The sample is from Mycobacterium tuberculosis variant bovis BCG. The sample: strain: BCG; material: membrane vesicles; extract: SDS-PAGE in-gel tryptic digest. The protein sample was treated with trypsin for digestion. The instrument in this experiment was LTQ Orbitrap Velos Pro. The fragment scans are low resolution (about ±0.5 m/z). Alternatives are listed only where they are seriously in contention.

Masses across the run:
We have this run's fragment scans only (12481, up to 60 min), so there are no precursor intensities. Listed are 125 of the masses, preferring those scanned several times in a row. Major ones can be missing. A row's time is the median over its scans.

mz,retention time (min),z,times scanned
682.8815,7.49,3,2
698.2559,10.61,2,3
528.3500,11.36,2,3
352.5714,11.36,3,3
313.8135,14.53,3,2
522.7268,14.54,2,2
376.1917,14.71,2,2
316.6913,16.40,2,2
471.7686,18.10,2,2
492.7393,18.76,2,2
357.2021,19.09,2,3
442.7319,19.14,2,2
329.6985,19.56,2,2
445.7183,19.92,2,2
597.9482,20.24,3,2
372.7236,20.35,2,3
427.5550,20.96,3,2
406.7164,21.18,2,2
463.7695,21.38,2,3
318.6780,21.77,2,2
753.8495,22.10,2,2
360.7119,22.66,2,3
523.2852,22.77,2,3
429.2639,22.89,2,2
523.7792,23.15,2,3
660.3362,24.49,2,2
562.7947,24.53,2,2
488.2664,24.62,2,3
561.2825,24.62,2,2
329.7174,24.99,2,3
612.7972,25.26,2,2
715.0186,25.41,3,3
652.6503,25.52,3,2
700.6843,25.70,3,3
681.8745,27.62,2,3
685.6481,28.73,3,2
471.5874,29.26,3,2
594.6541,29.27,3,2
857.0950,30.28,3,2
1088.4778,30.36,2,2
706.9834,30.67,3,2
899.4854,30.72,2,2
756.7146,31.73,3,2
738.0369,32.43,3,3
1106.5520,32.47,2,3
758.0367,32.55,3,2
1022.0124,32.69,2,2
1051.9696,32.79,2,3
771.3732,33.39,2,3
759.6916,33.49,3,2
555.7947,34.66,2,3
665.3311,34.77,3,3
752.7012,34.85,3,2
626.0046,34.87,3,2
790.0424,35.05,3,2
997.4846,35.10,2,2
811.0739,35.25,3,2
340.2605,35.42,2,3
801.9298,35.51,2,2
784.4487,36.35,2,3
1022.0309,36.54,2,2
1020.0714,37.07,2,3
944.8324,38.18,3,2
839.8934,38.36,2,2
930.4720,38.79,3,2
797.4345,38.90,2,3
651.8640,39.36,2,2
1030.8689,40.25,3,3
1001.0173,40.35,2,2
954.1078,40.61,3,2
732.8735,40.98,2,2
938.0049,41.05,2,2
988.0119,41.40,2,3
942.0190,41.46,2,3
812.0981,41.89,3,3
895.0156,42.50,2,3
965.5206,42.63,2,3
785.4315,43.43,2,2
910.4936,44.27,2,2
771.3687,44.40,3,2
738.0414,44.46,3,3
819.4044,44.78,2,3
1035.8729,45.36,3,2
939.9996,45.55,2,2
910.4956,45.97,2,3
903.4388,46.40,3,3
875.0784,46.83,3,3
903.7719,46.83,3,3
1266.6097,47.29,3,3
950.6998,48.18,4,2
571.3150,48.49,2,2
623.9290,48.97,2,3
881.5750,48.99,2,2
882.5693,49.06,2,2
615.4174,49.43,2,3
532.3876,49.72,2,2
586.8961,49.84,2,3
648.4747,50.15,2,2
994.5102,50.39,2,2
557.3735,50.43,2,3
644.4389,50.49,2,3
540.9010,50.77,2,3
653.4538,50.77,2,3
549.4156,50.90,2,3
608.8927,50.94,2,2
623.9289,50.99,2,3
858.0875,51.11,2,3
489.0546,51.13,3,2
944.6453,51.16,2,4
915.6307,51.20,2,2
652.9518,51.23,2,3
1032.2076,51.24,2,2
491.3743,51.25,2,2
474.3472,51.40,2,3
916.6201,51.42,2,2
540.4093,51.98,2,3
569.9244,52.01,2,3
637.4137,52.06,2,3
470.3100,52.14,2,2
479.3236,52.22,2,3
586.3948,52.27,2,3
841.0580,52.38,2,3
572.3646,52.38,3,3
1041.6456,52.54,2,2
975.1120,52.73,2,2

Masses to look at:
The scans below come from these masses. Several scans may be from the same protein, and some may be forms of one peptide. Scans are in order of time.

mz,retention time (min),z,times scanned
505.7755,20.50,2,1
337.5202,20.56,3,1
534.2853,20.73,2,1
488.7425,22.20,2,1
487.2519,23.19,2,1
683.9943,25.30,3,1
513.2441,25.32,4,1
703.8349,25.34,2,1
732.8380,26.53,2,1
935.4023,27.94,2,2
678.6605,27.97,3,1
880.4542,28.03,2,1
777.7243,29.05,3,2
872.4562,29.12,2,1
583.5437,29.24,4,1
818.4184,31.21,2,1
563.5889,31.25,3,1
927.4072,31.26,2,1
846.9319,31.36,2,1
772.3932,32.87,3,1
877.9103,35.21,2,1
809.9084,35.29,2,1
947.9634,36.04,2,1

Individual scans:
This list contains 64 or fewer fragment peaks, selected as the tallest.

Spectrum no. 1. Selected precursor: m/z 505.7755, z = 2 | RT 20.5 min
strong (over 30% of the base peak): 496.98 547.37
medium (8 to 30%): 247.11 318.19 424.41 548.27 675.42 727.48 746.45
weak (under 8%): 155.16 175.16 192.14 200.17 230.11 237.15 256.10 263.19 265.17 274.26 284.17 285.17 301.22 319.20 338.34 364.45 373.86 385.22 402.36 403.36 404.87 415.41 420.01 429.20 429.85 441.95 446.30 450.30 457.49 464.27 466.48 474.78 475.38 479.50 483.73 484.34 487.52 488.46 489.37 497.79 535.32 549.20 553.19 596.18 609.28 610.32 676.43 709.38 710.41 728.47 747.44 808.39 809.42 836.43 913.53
Peptide call: YTAKPGAFR
ID confidence: 0.99
Protein: Encapsulin nanocompartment protein Rv1762c (Rv1762c, O06797)
Peak labels: y4 = 450.30 | y5 = 547.37 | y5 2+ = 274.26 | y6 = 675.42 | y6 2+ = 338.34 | y7 = 746.45 | y7 2+ = 373.86 | y8 2+ = 424.41 | b2 = 265.17 | b4 = 464.27 | b2-H2O = 247.11 | b3-H2O = 318.19 | b4-H2O = 446.30 | a2 = 237.15 | parent-H2O 2+ = 496.98 | y5 isotope = 548.27 | y6 isotope = 676.43 | y7 isotope = 747.44

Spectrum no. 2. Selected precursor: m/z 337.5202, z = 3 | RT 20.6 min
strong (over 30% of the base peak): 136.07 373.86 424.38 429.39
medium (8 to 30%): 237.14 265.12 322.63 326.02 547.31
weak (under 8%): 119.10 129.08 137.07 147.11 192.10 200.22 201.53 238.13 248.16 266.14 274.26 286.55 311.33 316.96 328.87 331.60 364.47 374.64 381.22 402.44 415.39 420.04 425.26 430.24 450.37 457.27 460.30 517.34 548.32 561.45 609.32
The same neutral mass as scan 1, at another charge and at about the same time. The peaks in common include scan 1's b2, y5, y5 2+, y7 2+ and y8 2+.
Peptide call: YTAKPGAFR
ID confidence: 0.95
Protein: Encapsulin nanocompartment protein Rv1762c (Rv1762c, O06797)
Peak labels: y5 = 547.31 | y5 2+ = 274.26 | y7 2+ = 373.86 | y8 2+ = 424.38 | b2 = 265.12 | y8-H2O 2+ = 415.39 | a2 = 237.14 | parent-H2O 3+ = 331.60 | immonium Y = 136.07 | y5 isotope = 548.32

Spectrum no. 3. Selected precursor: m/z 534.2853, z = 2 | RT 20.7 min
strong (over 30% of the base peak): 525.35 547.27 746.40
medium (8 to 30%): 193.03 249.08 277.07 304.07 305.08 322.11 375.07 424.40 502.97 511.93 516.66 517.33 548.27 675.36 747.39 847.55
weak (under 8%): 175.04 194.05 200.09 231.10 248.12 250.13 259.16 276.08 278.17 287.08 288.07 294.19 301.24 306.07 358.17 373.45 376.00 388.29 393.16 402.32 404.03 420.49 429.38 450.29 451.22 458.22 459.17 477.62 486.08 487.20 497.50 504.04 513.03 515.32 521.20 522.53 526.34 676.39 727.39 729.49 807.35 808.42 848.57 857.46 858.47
Against scan 1, the neutral mass is about 57.02 Da heavier. Recurring here: that scan's y4, y5, y7 and y8 2+. Shifted by that mass: that scan's b4 to 521.20.
Peptide call: [+57.0215]-YTAKPGAFR
ID confidence: 0.85
Protein: Encapsulin nanocompartment protein Rv1762c (Rv1762c, O06797)
Peak labels: y1 = 175.04 | y4 = 450.29 | y5 = 547.27 | y7 = 746.40 | y8 = 847.55 | y8 2+ = 424.40 | b4 = 521.20 | b2-H2O = 304.07 | b3-H2O = 375.07 | a1 = 193.03 | a2 = 294.19 | b2 or y2 = 322.11 | y6 or b6 = 675.36 | parent-H2O 2+ = 525.35 | b3-H2O isotope = 376.00 | y5 isotope = 548.27 | y7 isotope = 747.39 | y8 isotope = 848.57

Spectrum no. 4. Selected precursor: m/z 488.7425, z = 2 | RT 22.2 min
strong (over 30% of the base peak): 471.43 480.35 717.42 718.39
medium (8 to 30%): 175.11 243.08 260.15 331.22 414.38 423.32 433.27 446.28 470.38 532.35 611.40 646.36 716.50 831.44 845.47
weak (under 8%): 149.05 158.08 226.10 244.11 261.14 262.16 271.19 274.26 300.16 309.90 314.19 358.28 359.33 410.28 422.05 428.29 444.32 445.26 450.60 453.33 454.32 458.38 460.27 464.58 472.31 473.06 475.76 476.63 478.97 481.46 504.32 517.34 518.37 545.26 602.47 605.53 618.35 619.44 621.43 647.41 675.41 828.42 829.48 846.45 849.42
Peptide call: MQAEADALK
ID confidence: 0.99
Protein: Encapsulin nanocompartment protein Rv1762c (Rv1762c, O06797)
Peak labels: y4 = 446.28 | y5 = 517.34 | y6 = 646.36 | y7 = 717.42 | y8 = 845.47 | y8 2+ = 423.32 | b4 = 460.27 | y4-H2O = 428.29 | y8-NH3 = 828.42 | y8-H2O 2+ = 414.38 | b2-NH3 = 243.08 | b3-NH3 = 314.19 | b2 or y2 = 260.15 | b3 or y3 = 331.22 | y5 isotope = 518.37 | y6 isotope = 647.41 | y7 isotope = 718.39 | y8-NH3 isotope = 829.48 | y8 isotope = 846.45

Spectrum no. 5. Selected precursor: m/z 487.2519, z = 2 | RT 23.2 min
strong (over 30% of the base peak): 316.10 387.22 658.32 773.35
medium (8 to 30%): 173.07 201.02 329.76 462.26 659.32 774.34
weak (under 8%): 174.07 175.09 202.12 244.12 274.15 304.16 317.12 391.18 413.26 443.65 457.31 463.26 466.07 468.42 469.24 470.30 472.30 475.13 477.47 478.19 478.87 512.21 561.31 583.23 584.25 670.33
Peptide call: SLDPVASER
ID confidence: 0.99
Protein: Encapsulin nanocompartment protein Rv1762c (Rv1762c, O06797)
Peak labels: y2 = 304.16 | y3 = 391.18 | y4 = 462.26 | y5 = 561.31 | y6 = 658.32 | y6 2+ = 329.76 | y7 = 773.35 | y7 2+ = 387.22 | b2 = 201.02 | b3 = 316.10 | b5 = 512.21 | b6 = 583.23 | b7 = 670.33 | a2 = 173.07 | parent-H2O 2+ = 478.19 | y4 isotope = 463.26 | b6 isotope = 584.25 | y6 isotope = 659.32 | y7 isotope = 774.34

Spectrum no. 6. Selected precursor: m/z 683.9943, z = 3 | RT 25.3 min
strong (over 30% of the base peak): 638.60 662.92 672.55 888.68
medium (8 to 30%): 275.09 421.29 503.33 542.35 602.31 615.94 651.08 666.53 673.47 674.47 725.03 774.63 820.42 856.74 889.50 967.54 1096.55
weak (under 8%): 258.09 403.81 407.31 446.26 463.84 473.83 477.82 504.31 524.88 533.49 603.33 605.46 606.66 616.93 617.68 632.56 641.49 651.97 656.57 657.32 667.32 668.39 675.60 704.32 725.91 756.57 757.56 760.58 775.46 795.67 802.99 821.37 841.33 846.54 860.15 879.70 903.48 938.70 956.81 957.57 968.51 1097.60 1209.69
Peptide call: HHGEGGEHLEFM[+15.9949]AVGTAVR
ID confidence: 0.99
Protein: Encapsulin nanocompartment protein Rv1762c (Rv1762c, O06797)
Peak labels: y4 = 446.26 | y5 = 503.33 | y6 = 602.31 | y8 = 820.42 | y9 = 967.54 | y10 = 1096.55 | y11 = 1209.69 | y11 2+ = 605.46 | y16 2+ = 860.15 | y17 2+ = 888.68 | y18 3+ = 638.60 | b2 = 275.09 | b7 = 704.32 | b8 = 841.33 | b8 2+ = 421.29 | b9 2+ = 477.82 | b10 2+ = 542.35 | b11 2+ = 615.94 | b13 2+ = 725.03 | b14 2+ = 774.63 | b15 2+ = 802.99 | y5 isotope = 504.31 | y6 isotope = 603.33 | y8 isotope = 821.37 | y9 isotope = 968.51 | y10 isotope = 1097.60

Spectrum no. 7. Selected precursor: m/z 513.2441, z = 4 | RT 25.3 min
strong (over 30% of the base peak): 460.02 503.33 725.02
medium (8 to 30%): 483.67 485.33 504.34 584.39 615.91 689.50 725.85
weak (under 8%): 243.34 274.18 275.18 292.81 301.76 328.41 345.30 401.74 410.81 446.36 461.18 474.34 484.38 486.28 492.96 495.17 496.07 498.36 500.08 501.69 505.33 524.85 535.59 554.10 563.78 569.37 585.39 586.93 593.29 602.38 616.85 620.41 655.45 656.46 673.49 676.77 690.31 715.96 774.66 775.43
Same neutral mass as scan 6, at another charge and at about the same time. Shared peaks include that scan's b11 2+, b13 2+, y4, y5 and y6.
Peptide call: HHGEGGEHLEFM[+15.9949]AVGTAVR
ID confidence: 0.99
Protein: Encapsulin nanocompartment protein Rv1762c (Rv1762c, O06797)
Peak labels: y4 = 446.36 | y5 = 503.33 | y6 = 602.38 | y9 2+ = 484.38 | b11 2+ = 615.91 | b12 2+ = 689.50 | b12 3+ = 460.02 | b13 2+ = 725.02 | b13 3+ = 483.67 | y5-H2O = 485.33 | y6-H2O = 584.39 | y7-H2O = 655.45 | y5 isotope = 504.34

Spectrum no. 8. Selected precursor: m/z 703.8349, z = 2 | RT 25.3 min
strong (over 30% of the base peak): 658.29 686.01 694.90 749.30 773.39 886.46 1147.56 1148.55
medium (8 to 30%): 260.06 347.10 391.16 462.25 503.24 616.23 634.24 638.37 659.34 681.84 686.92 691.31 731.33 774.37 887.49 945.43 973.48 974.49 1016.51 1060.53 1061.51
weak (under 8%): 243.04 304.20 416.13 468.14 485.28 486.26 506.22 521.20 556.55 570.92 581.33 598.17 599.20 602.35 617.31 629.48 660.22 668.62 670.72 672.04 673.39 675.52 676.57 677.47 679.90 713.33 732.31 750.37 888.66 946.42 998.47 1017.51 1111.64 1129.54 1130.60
Against scan 5, this peptide measures about 433.17 Da heavier. The peaks in common include that scan's y2, y3, y4, y6 and y7. Shifted by that mass: that scan's b2 to 634.24 (b6 here), b3 to 749.30 (b7 here), b5 to 945.43 (b9 here), b6 to 1016.51 (b10 here).
Peptide call: MQSSSLDPVASER
ID confidence: 0.99
Protein: Encapsulin nanocompartment protein Rv1762c (Rv1762c, O06797)
Peak labels: y2 = 304.20 | y3 = 391.16 | y4 = 462.25 | y6 = 658.29 | y7 = 773.39 | y8 = 886.46 | y9 = 973.48 | y10 = 1060.53 | y11 = 1147.56 | y12 2+ = 638.37 | b2 = 260.06 | b3 = 347.10 | b5 = 521.20 | b6 = 634.24 | b7 = 749.30 | b9 = 945.43 | b10 = 1016.51 | y11-H2O = 1129.54 | b2-NH3 = 243.04 | b4-H2O = 416.13 | b5-H2O = 503.24 | b6-H2O = 616.23 | b7-H2O = 731.33 | b10-H2O = 998.47 | parent-H2O 2+ = 694.90 | y6 isotope = 659.34 | b7 isotope = 750.37 | y7 isotope = 774.37 | y8 isotope = 887.49 | b9 isotope = 946.42 | y9 isotope = 974.49 | b10 isotope = 1017.51 | y10 isotope = 1061.51 | y11 isotope = 1148.55

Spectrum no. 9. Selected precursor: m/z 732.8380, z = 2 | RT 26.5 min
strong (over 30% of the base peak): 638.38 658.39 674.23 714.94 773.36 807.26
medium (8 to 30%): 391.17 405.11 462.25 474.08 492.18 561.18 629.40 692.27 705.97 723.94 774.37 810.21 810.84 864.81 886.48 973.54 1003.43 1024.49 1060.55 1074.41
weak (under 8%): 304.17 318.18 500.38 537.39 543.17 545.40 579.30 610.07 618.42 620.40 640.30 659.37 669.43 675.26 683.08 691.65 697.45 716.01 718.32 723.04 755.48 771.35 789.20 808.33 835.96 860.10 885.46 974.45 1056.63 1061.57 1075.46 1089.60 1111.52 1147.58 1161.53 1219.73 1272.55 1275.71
Compared with scan 8, the neutral mass is about 58.01 Da heavier. Shared peaks include that scan's y4, y6, y7, y8, y9, y10, y11 and y12 2+. Shifted by that mass: that scan's b2 to 318.18, b3 to 405.11, b5 to 579.30, b6 to 692.27, b7 to 807.26.
Peptide call: [+42.0106]-M[+15.9949]QSSSLDPVASER
ID confidence: 0.99
Protein: Encapsulin nanocompartment protein Rv1762c (Rv1762c, O06797)
Peak labels: y2 = 304.17 | y3 = 391.17 | y4 = 462.25 | y6 = 658.39 | y7 = 773.36 | y8 = 886.48 | y9 = 973.54 | y10 = 1060.55 | y11 = 1147.58 | y12 = 1275.71 | y12 2+ = 638.38 | b2 = 318.18 | b3 = 405.11 | b4 = 492.18 | b5 = 579.30 | b6 = 692.27 | b7 = 807.26 | b9 = 1003.43 | b10 = 1074.41 | b11 = 1161.53 | y6-H2O = 640.30 | y12-H2O 2+ = 629.40 | b4-H2O = 474.08 | b5-H2O = 561.18 | b6-H2O = 674.23 | b7-H2O = 789.20 | b12-H2O = 1272.55 | parent-H2O 2+ = 723.94 | y6 isotope = 659.37 | y7 isotope = 774.37 | b7 isotope = 808.33 | y9 isotope = 974.45 | y10 isotope = 1061.57 | b10 isotope = 1075.46

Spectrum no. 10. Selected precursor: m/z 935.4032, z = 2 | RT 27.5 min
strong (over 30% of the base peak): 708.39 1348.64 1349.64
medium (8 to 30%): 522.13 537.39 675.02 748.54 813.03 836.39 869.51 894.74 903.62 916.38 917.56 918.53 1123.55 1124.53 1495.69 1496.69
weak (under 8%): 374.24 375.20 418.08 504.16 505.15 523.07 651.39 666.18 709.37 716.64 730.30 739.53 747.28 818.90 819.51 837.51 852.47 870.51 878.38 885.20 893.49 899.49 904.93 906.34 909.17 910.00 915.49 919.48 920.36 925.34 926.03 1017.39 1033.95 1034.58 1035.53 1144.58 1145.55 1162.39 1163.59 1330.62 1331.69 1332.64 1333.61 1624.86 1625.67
Peptide call: NMEM[+15.9949]PQWTQGNYQAR
ID confidence: 0.99
Protein: Encapsulin nanocompartment protein Rv1762c (Rv1762c, O06797)
Peak labels: y3 = 374.24 | y4 = 537.39 | y5 = 651.39 | y6 = 708.39 | y7 = 836.39 | y9 = 1123.55 | y11 = 1348.64 | y11 2+ = 675.02 | y12 = 1495.69 | y12 2+ = 748.54 | y13 2+ = 813.03 | y14 2+ = 878.38 | b3 = 375.20 | b4 = 522.13 | b6 = 747.28 | b9 = 1162.39 | b11 = 1333.61 | y8-NH3 = 920.36 | y11-H2O = 1330.62 | y11-NH3 = 1331.69 | y14-H2O 2+ = 869.51 | b4-H2O = 504.16 | b6-NH3 = 730.30 | b7-H2O = 915.49 | b7-NH3 = 916.38 | b8-NH3 = 1017.39 | b9-H2O = 1144.58 | b4 isotope = 523.07 | y6 isotope = 709.37 | y7 isotope = 837.51 | y9 isotope = 1124.53 | y11-NH3 isotope = 1332.64 | y11 isotope = 1349.64

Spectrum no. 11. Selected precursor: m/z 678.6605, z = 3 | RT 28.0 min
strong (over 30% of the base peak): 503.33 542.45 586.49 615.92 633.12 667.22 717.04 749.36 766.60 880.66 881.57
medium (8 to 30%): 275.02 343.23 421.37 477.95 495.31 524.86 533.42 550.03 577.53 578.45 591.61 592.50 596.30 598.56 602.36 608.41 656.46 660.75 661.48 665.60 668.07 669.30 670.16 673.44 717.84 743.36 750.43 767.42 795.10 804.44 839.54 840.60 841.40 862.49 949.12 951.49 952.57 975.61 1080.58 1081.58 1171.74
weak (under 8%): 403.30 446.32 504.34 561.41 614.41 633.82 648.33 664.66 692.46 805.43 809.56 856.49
Relative to scan 7, this peptide measures about 15.99 Da lighter. The peaks in common include scan 7's b11 2+, y4, y5 and y6. Moved by the same mass, divided by the ion's charge: scan 7's b13 2+ to 717.04.
Peptide call: HHGEGGEHLEFMAVGTAVR
ID confidence: 0.99
Protein: Encapsulin nanocompartment protein Rv1762c (Rv1762c, O06797)
Peak labels: y4 = 446.32 | y5 = 503.33 | y6 = 602.36 | y7 = 673.44 | y8 = 804.44 | y9 = 951.49 | y10 = 1080.58 | y17 2+ = 880.66 | y18 2+ = 949.12 | y18 3+ = 633.12 | b2 = 275.02 | b8 2+ = 421.37 | b9 2+ = 477.95 | b10 2+ = 542.45 | b11 2+ = 615.92 | b13 2+ = 717.04 | b14 2+ = 766.60 | b15 2+ = 795.10 | b10-H2O 2+ = 533.42 | y5 isotope = 504.34 | y8 isotope = 805.43 | y9 isotope = 952.57 | y10 isotope = 1081.58

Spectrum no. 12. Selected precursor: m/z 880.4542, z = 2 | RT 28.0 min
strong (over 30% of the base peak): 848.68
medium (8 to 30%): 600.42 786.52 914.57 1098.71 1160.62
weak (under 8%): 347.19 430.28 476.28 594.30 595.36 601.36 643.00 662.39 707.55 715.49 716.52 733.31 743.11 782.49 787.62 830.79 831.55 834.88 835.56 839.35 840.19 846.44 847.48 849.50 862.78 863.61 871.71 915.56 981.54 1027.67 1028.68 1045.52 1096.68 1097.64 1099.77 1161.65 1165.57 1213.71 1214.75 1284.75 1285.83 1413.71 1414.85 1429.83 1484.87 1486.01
Peptide call: M[+15.9949]QAEADALKADGIVGVR
ID confidence: 0.99
Protein: Encapsulin nanocompartment protein Rv1762c (Rv1762c, O06797)
Peak labels: y4 = 430.28 | y6 = 600.42 | y7 = 715.49 | y8 = 786.52 | y9 = 914.57 | y10 = 1027.67 | y11 = 1098.71 | y12 = 1213.71 | y13 = 1284.75 | y14 = 1413.71 | y14 2+ = 707.55 | y15 2+ = 743.11 | b3 = 347.19 | b6 = 662.39 | b7 = 733.31 | b8 = 846.44 | b10 = 1045.52 | b11 = 1160.62 | y6 isotope = 601.36 | y7 isotope = 716.52 | y8 isotope = 787.62 | b8 isotope = 847.48 | y9 isotope = 915.56 | y10 isotope = 1028.68 | y11 isotope = 1099.77 | b11 isotope = 1161.65 | y12 isotope = 1214.75 | y13 isotope = 1285.83 | y14 isotope = 1414.85

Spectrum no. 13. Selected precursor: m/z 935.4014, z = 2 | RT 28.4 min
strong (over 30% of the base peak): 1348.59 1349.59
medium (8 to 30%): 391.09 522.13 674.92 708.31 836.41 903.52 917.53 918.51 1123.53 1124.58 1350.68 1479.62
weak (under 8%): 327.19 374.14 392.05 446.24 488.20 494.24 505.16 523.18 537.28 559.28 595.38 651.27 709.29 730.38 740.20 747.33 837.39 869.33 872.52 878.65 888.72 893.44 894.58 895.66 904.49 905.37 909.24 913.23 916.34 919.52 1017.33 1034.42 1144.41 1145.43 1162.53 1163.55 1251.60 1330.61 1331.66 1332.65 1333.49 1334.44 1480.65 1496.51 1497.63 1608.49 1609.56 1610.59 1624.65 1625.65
Same precursor as scan 10. A modification may sit on another residue here, which would move the fragments between the two sites. The peaks in common include scan 10's b11, y4, y5, y6, y7, y9, y11 and y11 2+.
Peptide call: NM[+15.9949]EMPQWTQGNYQAR
ID confidence: 0.99
Protein: Encapsulin nanocompartment protein Rv1762c (Rv1762c, O06797)
Peak labels: y4 = 537.28 | y5 = 651.27 | y6 = 708.31 | y7 = 836.41 | y9 = 1123.53 | y10 = 1251.60 | y11 = 1348.59 | y11 2+ = 674.92 | y12 = 1479.62 | b3 = 391.09 | b4 = 522.13 | b6 = 747.33 | b8 = 1034.42 | b9 = 1162.53 | b11 = 1333.49 | b12 = 1496.51 | b13 = 1624.65 | y11-H2O = 1330.61 | y11-NH3 = 1331.66 | b4-NH3 = 505.16 | b7-NH3 = 916.34 | b8-NH3 = 1017.33 | b9-H2O = 1144.41 | a4 = 494.24 | b3 isotope = 392.05 | b4 isotope = 523.18 | y6 isotope = 709.29 | y7 isotope = 837.39 | y9 isotope = 1124.58 | b9 isotope = 1163.55 | y11-NH3 isotope = 1332.65 | b11 isotope = 1334.44 | y11 isotope = 1349.59 | y12 isotope = 1480.65 | b12 isotope = 1497.63 | b13 isotope = 1625.65

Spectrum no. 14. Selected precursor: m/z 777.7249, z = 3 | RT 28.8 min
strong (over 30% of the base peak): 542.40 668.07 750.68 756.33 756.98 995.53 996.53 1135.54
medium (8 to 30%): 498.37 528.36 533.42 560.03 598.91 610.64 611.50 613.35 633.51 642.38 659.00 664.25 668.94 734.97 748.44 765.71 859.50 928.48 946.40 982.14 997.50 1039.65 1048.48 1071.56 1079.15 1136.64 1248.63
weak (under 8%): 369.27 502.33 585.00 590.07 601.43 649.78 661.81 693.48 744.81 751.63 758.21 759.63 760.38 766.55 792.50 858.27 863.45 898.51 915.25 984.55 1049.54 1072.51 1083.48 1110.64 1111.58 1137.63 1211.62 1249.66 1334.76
Peptide call: RPN[+0.9840]GQAFSSHLSGQDM[+15.9949]VTLLR
ID confidence: 0.95
Protein: Encapsulin nanocompartment protein Rv1762c (Rv1762c, O06797)
Peak labels: y4 = 502.33 | y5 = 601.43 | y6 = 748.44 | y7 = 863.45 | y9 = 1048.48 | y10 = 1135.54 | y11 = 1248.63 | y18 2+ = 982.14 | y19 2+ = 1039.65 | b3 = 369.27 | b8 = 859.50 | b9 = 946.40 | b10 = 1083.48 | b10 2+ = 542.40 | b11 2+ = 598.91 | b12 2+ = 642.38 | b14 2+ = 734.97 | b15 2+ = 792.50 | b17 3+ = 610.64 | b9-H2O = 928.48 | b10-H2O 2+ = 533.42 | b12-H2O 2+ = 633.51 | b13-H2O 2+ = 661.81 | b20 2+ or y20-H2O 2+ = 1079.15 | y9 isotope = 1049.54 | y10 isotope = 1136.64 | y11 isotope = 1249.66

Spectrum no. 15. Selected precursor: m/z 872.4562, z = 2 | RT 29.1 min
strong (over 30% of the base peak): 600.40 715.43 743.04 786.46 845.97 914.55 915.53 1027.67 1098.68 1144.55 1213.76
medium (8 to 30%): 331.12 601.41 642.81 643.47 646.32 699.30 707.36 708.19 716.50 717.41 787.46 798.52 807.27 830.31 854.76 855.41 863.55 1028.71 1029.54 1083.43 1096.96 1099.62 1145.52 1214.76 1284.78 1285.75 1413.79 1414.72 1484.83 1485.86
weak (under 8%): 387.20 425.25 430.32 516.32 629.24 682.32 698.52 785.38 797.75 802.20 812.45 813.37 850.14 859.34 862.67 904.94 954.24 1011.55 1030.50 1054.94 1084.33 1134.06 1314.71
Against scan 12, this peptide measures about 16.00 Da lighter. Shared peaks include scan 12's y8, y9, y10, y11, y12, y13, y14 and y15 2+. Moved by the same mass: scan 12's b3 to 331.12, b6 to 646.32, b8 to 830.31, b10 to 1029.54, b11 to 1144.55.
Peptide call: MQAEADALKADGIVGVR
ID confidence: 0.99
Protein: Encapsulin nanocompartment protein Rv1762c (Rv1762c, O06797)
Peak labels: y4 = 430.32 | y6 = 600.40 | y7 = 715.43 | y8 = 786.46 | y9 = 914.55 | y10 = 1027.67 | y11 = 1098.68 | y12 = 1213.76 | y13 = 1284.78 | y13 2+ = 642.81 | y14 = 1413.79 | y15 = 1484.83 | y15 2+ = 743.04 | y16 2+ = 807.27 | b3 = 331.12 | b6 = 646.32 | b8 = 830.31 | b10 = 1029.54 | b11 = 1144.55 | b13 = 1314.71 | b16 2+ = 785.38 | b6-NH3 = 629.24 | b7-H2O = 699.30 | b8-H2O = 812.45 | b10-H2O = 1011.55 | y14 2+ or b14 2+ = 707.36 | parent-H2O 2+ = 863.55 | y6 isotope = 601.41 | y7 isotope = 716.50 | y8 isotope = 787.46 | y9 isotope = 915.53 | y10 isotope = 1028.71 | b10 isotope = 1030.50 | y11 isotope = 1099.62 | b11 isotope = 1145.52 | y12 isotope = 1214.76 | y13 isotope = 1285.75 | y14 isotope = 1414.72 | y15 isotope = 1485.86

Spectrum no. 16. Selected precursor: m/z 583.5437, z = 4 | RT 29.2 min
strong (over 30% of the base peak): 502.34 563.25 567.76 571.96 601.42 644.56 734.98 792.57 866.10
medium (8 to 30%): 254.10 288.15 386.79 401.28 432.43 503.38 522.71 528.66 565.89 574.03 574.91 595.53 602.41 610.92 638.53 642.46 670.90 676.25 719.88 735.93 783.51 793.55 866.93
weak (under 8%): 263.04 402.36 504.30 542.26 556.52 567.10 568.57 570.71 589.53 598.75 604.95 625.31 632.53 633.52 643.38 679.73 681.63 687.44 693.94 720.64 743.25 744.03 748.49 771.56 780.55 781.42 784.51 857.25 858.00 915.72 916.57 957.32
Same neutral mass as scan 14, in a different charge state and at about the same time. The peaks in common include that scan's b11 2+, b12 2+, b14 2+, b15 2+, b17 3+, y4, y5 and y6.
Peptide call: RPN[+0.9840]GQAFSSHLSGQDM[+15.9949]VTLLR
ID confidence: 0.85
Also possible: RPNGQ[+0.9840]AFSSHLSGQDM[+15.9949]VTLLR (prob. 0.10)
Same sequence; the site is what is uncertain.
Protein: Encapsulin nanocompartment protein Rv1762c (Rv1762c, O06797)
Peak labels under the best match: y2 = 288.15 | y3 = 401.28 | y4 = 502.34 | y5 = 601.42 | y6 = 748.49 | y7 2+ = 432.43 | y14 2+ = 780.55 | b2 = 254.10 | b6 = 625.31 | b7 2+ = 386.79 | b10 2+ = 542.26 | b11 2+ = 598.75 | b12 2+ = 642.46 | b13 2+ = 670.90 | b14 2+ = 734.98 | b15 2+ = 792.57 | b15 3+ = 528.66 | b16 2+ = 866.10 | b17 3+ = 610.92 | b18 3+ = 644.56 | b15-H2O 2+ = 783.51 | b20 3+ or y20-H2O 3+ = 719.88 | y3 isotope = 402.36 | y4 isotope = 503.38 | y5 isotope = 602.41

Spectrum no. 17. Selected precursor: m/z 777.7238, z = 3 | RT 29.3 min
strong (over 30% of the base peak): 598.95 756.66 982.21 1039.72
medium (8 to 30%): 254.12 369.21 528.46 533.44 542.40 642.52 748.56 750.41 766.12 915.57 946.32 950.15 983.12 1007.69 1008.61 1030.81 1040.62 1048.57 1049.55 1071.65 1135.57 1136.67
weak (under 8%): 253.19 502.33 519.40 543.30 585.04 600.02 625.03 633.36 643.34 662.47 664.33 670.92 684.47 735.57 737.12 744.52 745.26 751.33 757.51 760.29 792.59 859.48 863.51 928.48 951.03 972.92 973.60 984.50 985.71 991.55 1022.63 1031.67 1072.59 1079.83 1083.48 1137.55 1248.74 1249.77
The same precursor as scan 14. Recurring here: that scan's y4, y6, y7, y9, y10, y11, y18 2+ and y19 2+.
Peptide call: RPN[+0.9840]GQAFSSHLSGQDM[+15.9949]VTLLR
ID confidence: 0.95
Protein: Encapsulin nanocompartment protein Rv1762c (Rv1762c, O06797)
Peak labels: y4 = 502.33 | y6 = 748.56 | y7 = 863.51 | y8 = 991.55 | y9 = 1048.57 | y10 = 1135.57 | y11 = 1248.74 | y11 2+ = 625.03 | y13 2+ = 737.12 | y18 2+ = 982.21 | y19 2+ = 1039.72 | b2 = 254.12 | b3 = 369.21 | b8 = 859.48 | b9 = 946.32 | b10 = 1083.48 | b10 2+ = 542.40 | b11 2+ = 598.95 | b12 2+ = 642.52 | b13 2+ = 670.92 | b15 2+ = 792.59 | b17 2+ = 915.57 | b19 2+ = 1022.63 | b9-H2O = 928.48 | b10-H2O 2+ = 533.44 | y9 isotope = 1049.55 | y10 isotope = 1136.67 | y11 isotope = 1249.77

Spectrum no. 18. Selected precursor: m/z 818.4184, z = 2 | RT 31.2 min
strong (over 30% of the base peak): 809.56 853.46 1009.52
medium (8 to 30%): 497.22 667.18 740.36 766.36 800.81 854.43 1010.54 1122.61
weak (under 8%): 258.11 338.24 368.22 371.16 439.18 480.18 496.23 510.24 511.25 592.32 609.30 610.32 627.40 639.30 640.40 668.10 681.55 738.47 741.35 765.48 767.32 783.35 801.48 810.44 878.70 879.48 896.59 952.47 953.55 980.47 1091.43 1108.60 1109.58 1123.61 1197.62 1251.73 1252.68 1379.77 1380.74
Peptide call: QQQELGVLTEATYR
ID confidence: 0.99
Protein: Encapsulin nanocompartment protein Rv1762c (Rv1762c, O06797)
Peak labels: y3 = 439.18 | y4 = 510.24 | y5 = 639.30 | y6 = 740.36 | y7 = 853.46 | y8 = 952.47 | y9 = 1009.52 | y10 = 1122.61 | y11 = 1251.73 | y12 = 1379.77 | b7 = 783.35 | b8 = 896.59 | b11 = 1197.62 | b3-NH3 = 368.22 | b4-H2O = 496.23 | b4-NH3 = 497.22 | b5-H2O = 609.30 | b5-NH3 = 610.32 | b6-NH3 = 667.18 | b7-H2O = 765.48 | b7-NH3 = 766.36 | b8-NH3 = 879.48 | b9-NH3 = 980.47 | b10-H2O = 1108.60 | parent-H2O 2+ = 809.56 | y4 isotope = 511.25 | y5 isotope = 640.40 | b6-NH3 isotope = 668.10 | y6 isotope = 741.35 | b7-NH3 isotope = 767.32 | y7 isotope = 854.43 | y8 isotope = 953.55 | y9 isotope = 1010.54 | y10 isotope = 1123.61 | y11 isotope = 1252.68 | y12 isotope = 1380.74

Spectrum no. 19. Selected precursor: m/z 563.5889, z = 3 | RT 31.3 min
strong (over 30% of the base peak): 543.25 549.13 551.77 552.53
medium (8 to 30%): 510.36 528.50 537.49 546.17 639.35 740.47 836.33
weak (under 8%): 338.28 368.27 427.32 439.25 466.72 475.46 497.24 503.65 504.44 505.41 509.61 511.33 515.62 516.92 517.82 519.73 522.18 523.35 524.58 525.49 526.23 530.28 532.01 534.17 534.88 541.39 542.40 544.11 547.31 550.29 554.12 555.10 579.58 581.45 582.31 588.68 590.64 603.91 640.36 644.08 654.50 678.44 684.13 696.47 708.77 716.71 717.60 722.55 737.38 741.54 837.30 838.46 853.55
Peptide call: no peptide assigned

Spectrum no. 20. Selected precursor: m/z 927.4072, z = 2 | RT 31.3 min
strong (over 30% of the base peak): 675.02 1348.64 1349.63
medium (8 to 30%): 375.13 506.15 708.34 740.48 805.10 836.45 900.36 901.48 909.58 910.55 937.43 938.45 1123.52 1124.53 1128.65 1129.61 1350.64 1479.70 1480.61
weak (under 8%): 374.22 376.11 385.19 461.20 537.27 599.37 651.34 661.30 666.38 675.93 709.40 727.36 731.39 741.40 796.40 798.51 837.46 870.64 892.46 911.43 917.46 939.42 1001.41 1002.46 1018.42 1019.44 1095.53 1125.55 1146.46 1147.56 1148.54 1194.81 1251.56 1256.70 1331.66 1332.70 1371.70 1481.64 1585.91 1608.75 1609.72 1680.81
Compared with scan 13, this peptide measures about 15.99 Da lighter. The peaks in common include that scan's y5, y6, y7, y9, y10, y11, y11 2+ and y12. Moved by the same mass: scan 13's b3 to 375.13, b4 to 506.15, b8 to 1018.42, b9 to 1146.46, b12 to 1480.61.
Peptide call: NMEMPQWTQGNYQAR
ID confidence: 0.99
Protein: Encapsulin nanocompartment protein Rv1762c (Rv1762c, O06797)
Peak labels: y3 = 374.22 | y4 = 537.27 | y5 = 651.34 | y6 = 708.34 | y7 = 836.45 | y8 = 937.43 | y9 = 1123.52 | y10 = 1251.56 | y11 = 1348.64 | y11 2+ = 675.02 | y12 = 1479.70 | y12 2+ = 740.48 | y13 2+ = 805.10 | b3 = 375.13 | b4 = 506.15 | b7 = 917.46 | b8 = 1018.42 | b9 = 1146.46 | b12 = 1480.61 | y11-NH3 = 1331.66 | b7-NH3 = 900.36 | b8-NH3 = 1001.41 | b3 isotope = 376.11 | y6 isotope = 709.40 | y7 isotope = 837.46 | y8 isotope = 938.45 | b8-NH3 isotope = 1002.46 | b8 isotope = 1019.44 | y9 isotope = 1124.53 | b9 isotope = 1147.56 | y11-NH3 isotope = 1332.70 | y11 isotope = 1349.63 | b12 isotope = 1481.64

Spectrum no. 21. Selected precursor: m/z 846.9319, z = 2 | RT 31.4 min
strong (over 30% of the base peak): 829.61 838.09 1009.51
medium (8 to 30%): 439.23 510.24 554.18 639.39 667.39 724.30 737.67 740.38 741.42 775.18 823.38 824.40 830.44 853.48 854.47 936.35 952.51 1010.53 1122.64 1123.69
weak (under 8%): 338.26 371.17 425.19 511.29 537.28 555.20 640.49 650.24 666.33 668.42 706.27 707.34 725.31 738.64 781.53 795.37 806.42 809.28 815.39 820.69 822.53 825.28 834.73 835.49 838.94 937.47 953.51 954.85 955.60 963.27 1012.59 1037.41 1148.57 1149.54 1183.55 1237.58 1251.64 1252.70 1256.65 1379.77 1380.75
Peptide call: [+57.0215]-QQQELGVLTEATYR
ID confidence: 0.35
Protein: Encapsulin nanocompartment protein Rv1762c (Rv1762c, O06797), if the peptide is right
Peak labels: y2 = 338.26 | y3 = 439.23 | y4 = 510.24 | y5 = 639.39 | y6 = 740.38 | y7 = 853.48 | y8 = 952.51 | y9 = 1009.51 | y10 = 1122.64 | y11 = 1251.64 | y12 = 1379.77 | b8 = 953.51 | b10 = 1183.55 | y7-H2O = 835.49 | b3-NH3 = 425.19 | b4-NH3 = 554.18 | b5-H2O = 666.33 | b5-NH3 = 667.39 | b6-NH3 = 724.30 | b7-H2O = 822.53 | b7-NH3 = 823.38 | b11-NH3 = 1237.58 | parent-H2O 2+ = 838.09 | y4 isotope = 511.29 | b4-NH3 isotope = 555.20 | y5 isotope = 640.49 | b5-NH3 isotope = 668.42 | b6-NH3 isotope = 725.31 | b7-NH3 isotope = 824.40 | y7 isotope = 854.47 | y9 isotope = 1010.53 | y10 isotope = 1123.69 | y11 isotope = 1252.70 | y12 isotope = 1380.75

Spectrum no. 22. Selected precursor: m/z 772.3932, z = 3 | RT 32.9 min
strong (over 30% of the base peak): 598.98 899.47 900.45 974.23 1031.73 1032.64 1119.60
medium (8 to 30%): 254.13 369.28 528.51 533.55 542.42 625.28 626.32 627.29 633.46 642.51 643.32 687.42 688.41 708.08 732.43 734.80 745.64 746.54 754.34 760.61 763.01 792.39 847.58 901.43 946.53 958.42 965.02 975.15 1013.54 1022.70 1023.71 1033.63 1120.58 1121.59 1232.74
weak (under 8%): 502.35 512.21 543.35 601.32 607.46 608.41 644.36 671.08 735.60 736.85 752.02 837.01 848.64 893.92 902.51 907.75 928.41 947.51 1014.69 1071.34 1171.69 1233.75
Compared with scan 16, this peptide measures about 15.99 Da lighter. Shared peaks include scan 16's b10 2+, b11 2+, b12 2+, b13 2+, b14 2+, b15 2+, y4 and y5. Moved by the same mass: that scan's y6 to 732.43.
Peptide call: RPN[+0.9840]GQAFSSHLSGQDMVTLLR
ID confidence: 0.95
Protein: Encapsulin nanocompartment protein Rv1762c (Rv1762c, O06797)
Peak labels: y4 = 502.35 | y5 = 601.32 | y6 = 732.43 | y7 = 847.58 | y10 = 1119.60 | y11 = 1232.74 | y18 2+ = 974.23 | y19 2+ = 1031.73 | b2 = 254.13 | b3 = 369.28 | b6 = 625.28 | b9 = 946.53 | b10 2+ = 542.42 | b11 2+ = 598.98 | b12 2+ = 642.51 | b13 2+ = 671.08 | b14 2+ = 734.80 | b15 2+ = 792.39 | b17 2+ = 907.75 | y15-H2O 2+ = 837.01 | y18-H2O 2+ = 965.02 | y19-H2O 2+ = 1022.70 | b6-H2O = 607.46 | b7-H2O = 754.34 | b9-H2O = 928.41 | b18 2+ or y8-NH3 = 958.42 | y7 isotope = 848.64 | b9 isotope = 947.51 | y10 isotope = 1120.58 | y11 isotope = 1233.75

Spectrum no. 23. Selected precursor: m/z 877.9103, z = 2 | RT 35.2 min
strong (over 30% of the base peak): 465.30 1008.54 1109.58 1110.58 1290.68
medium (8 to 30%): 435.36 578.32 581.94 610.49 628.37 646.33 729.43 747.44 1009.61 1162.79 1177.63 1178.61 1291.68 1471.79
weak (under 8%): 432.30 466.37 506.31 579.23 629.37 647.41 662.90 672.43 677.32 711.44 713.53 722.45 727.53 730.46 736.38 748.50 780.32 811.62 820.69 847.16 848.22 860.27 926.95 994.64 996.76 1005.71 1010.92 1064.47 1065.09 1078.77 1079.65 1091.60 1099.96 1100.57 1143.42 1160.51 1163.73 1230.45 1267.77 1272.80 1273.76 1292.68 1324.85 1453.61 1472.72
Peptide call: TGSGETITPSFVLPM[+15.9949]DS
ID confidence: 0.90
Protein: Encapsulin nanocompartment protein Rv1762c (Rv1762c, O06797)
Peak labels: y4 = 465.30 | y5 = 578.32 | y6 = 677.32 | y9 = 1008.54 | y10 = 1109.58 | b5 = 432.30 | b7 = 646.33 | b8 = 747.44 | b12 = 1177.63 | b13 = 1290.68 | y10-H2O = 1091.60 | b7-H2O = 628.37 | b8-H2O = 729.43 | b13-H2O = 1272.80 | y4 isotope = 466.37 | y5 isotope = 579.23 | b7 isotope = 647.41 | b8-H2O isotope = 730.46 | b8 isotope = 748.50 | y9 isotope = 1009.61 | y10 isotope = 1110.58 | b12 isotope = 1178.61 | b13-H2O isotope = 1273.76 | b13 isotope = 1291.68

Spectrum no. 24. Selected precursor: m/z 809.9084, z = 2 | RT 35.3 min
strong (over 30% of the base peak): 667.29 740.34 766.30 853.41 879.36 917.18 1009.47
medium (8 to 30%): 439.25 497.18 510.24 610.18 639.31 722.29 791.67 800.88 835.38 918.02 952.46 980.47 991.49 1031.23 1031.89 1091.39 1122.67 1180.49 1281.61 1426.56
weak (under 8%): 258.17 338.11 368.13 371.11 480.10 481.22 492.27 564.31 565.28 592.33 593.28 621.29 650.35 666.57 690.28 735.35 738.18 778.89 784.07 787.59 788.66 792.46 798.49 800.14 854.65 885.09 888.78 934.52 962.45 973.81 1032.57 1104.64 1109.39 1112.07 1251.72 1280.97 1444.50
Compared with scan 18, the neutral mass is about 17.02 Da lighter. Shared peaks include that scan's y4, y5, y6, y7, y8, y9, y10 and y11. Moved by the same mass: scan 18's b7 to 766.30, b8 to 879.36, b11 to 1180.49.
Peptide call: [-17.0265]-QQQELGVLTEATYR
ID confidence: 0.99
Protein: Encapsulin nanocompartment protein Rv1762c (Rv1762c, O06797)
Peak labels: y2 = 338.11 | y3 = 439.25 | y4 = 510.24 | y5 = 639.31 | y6 = 740.34 | y7 = 853.41 | y8 = 952.46 | y9 = 1009.47 | y10 = 1122.67 | y11 = 1251.72 | y12 2+ = 690.28 | b3 = 368.13 | b4 = 497.18 | b5 = 610.18 | b6 = 667.29 | b7 = 766.30 | b8 = 879.36 | b9 = 980.47 | b10 = 1109.39 | b11 = 1180.49 | b12 = 1281.61 | y4-H2O = 492.27 | y5-H2O = 621.29 | y6-H2O = 722.29 | y7-H2O = 835.38 | y8-H2O = 934.52 | y9-H2O = 991.49 | y10-H2O = 1104.64 | b4-NH3 = 480.10 | b5-H2O = 592.33 | b6-NH3 = 650.35 | b9-H2O = 962.45 | b10-H2O = 1091.39 | b13-H2O = 1426.56 | parent-H2O 2+ = 800.88 | b4-NH3 isotope = 481.22

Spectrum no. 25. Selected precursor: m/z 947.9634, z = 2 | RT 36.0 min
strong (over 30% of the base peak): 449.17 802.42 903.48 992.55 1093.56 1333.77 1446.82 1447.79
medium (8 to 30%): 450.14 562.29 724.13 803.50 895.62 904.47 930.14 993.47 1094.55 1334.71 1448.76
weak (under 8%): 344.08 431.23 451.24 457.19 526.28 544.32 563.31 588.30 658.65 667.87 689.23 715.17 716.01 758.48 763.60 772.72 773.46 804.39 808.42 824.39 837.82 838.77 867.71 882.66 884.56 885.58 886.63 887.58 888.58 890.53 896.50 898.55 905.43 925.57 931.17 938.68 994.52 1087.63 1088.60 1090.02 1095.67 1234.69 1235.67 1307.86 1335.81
Peptide call: RTGSGETITPSFVLPMDS
ID confidence: 0.99
Protein: Encapsulin nanocompartment protein Rv1762c (Rv1762c, O06797)
Peak labels: y4 = 449.17 | y5 = 562.29 | y7 = 808.42 | y9 = 992.55 | y10 = 1093.56 | b6 = 588.30 | b7 = 689.23 | b8 = 802.42 | b9 = 903.48 | b11 = 1087.63 | b12 = 1234.69 | b13 = 1333.77 | b14 = 1446.82 | b14 2+ = 724.13 | b9-H2O = 885.58 | y8 or b17 2+ = 895.62 | y4 isotope = 450.14 | y5 isotope = 563.31 | b8 isotope = 803.50 | b9-H2O isotope = 886.63 | b9 isotope = 904.47 | y9 isotope = 993.47 | b11 isotope = 1088.60 | y10 isotope = 1094.55 | b12 isotope = 1235.67 | b13 isotope = 1334.71 | b14 isotope = 1447.79

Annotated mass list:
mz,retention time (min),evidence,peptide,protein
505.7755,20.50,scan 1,YTAKPGAFR,Rv1762c
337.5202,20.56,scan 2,YTAKPGAFR,Rv1762c
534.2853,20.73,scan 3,[+57.0215]-YTAKPGAFR,Rv1762c
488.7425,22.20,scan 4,MQAEADALK,Rv1762c
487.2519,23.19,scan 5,SLDPVASER,Rv1762c
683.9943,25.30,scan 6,HHGEGGEHLEFM[+15.9949]AVGTAVR,Rv1762c
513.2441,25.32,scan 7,HHGEGGEHLEFM[+15.9949]AVGTAVR,Rv1762c
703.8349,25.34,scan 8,MQSSSLDPVASER,Rv1762c
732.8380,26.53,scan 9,[+42.0106]-M[+15.9949]QSSSLDPVASER,Rv1762c
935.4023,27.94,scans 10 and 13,NMEM[+15.9949]PQWTQGNYQAR,Rv1762c
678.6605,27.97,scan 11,HHGEGGEHLEFMAVGTAVR,Rv1762c
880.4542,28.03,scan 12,M[+15.9949]QAEADALKADGIVGVR,Rv1762c
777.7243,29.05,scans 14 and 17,RPN[+0.9840]GQAFSSHLSGQDM[+15.9949]VTLLR,Rv1762c
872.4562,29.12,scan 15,MQAEADALKADGIVGVR,Rv1762c
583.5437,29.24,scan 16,RPN[+0.9840]GQAFSSHLSGQDM[+15.9949]VTLLR (site uncertain),Rv1762c
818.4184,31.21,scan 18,QQQELGVLTEATYR,Rv1762c
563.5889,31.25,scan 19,unknown,-
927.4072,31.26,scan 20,NMEMPQWTQGNYQAR,Rv1762c
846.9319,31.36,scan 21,[+57.0215]-QQQELGVLTEATYR (only a guess),"Rv1762c, if the peptide is right"
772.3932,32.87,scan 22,RPN[+0.9840]GQAFSSHLSGQDMVTLLR,Rv1762c
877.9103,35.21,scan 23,TGSGETITPSFVLPM[+15.9949]DS,Rv1762c
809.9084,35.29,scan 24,[-17.0265]-QQQELGVLTEATYR,Rv1762c
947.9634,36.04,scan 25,RTGSGETITPSFVLPMDS,Rv1762c

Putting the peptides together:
- Scans 1, 2, 3, 4, 5, 6, 7, 8, 9, 10, 11, 12, 13, 14, 15, 16, 17, 18, 20, 22, 23, 24 and 25: 11 peptides of Encapsulin nanocompartment protein Rv1762c (Rv1762c, O06797). These scans cover residues 1-13, 61-74, 83-99, 104-152, 184-198 and 245-262 of its 262 residues. Scan 21 may belong here too.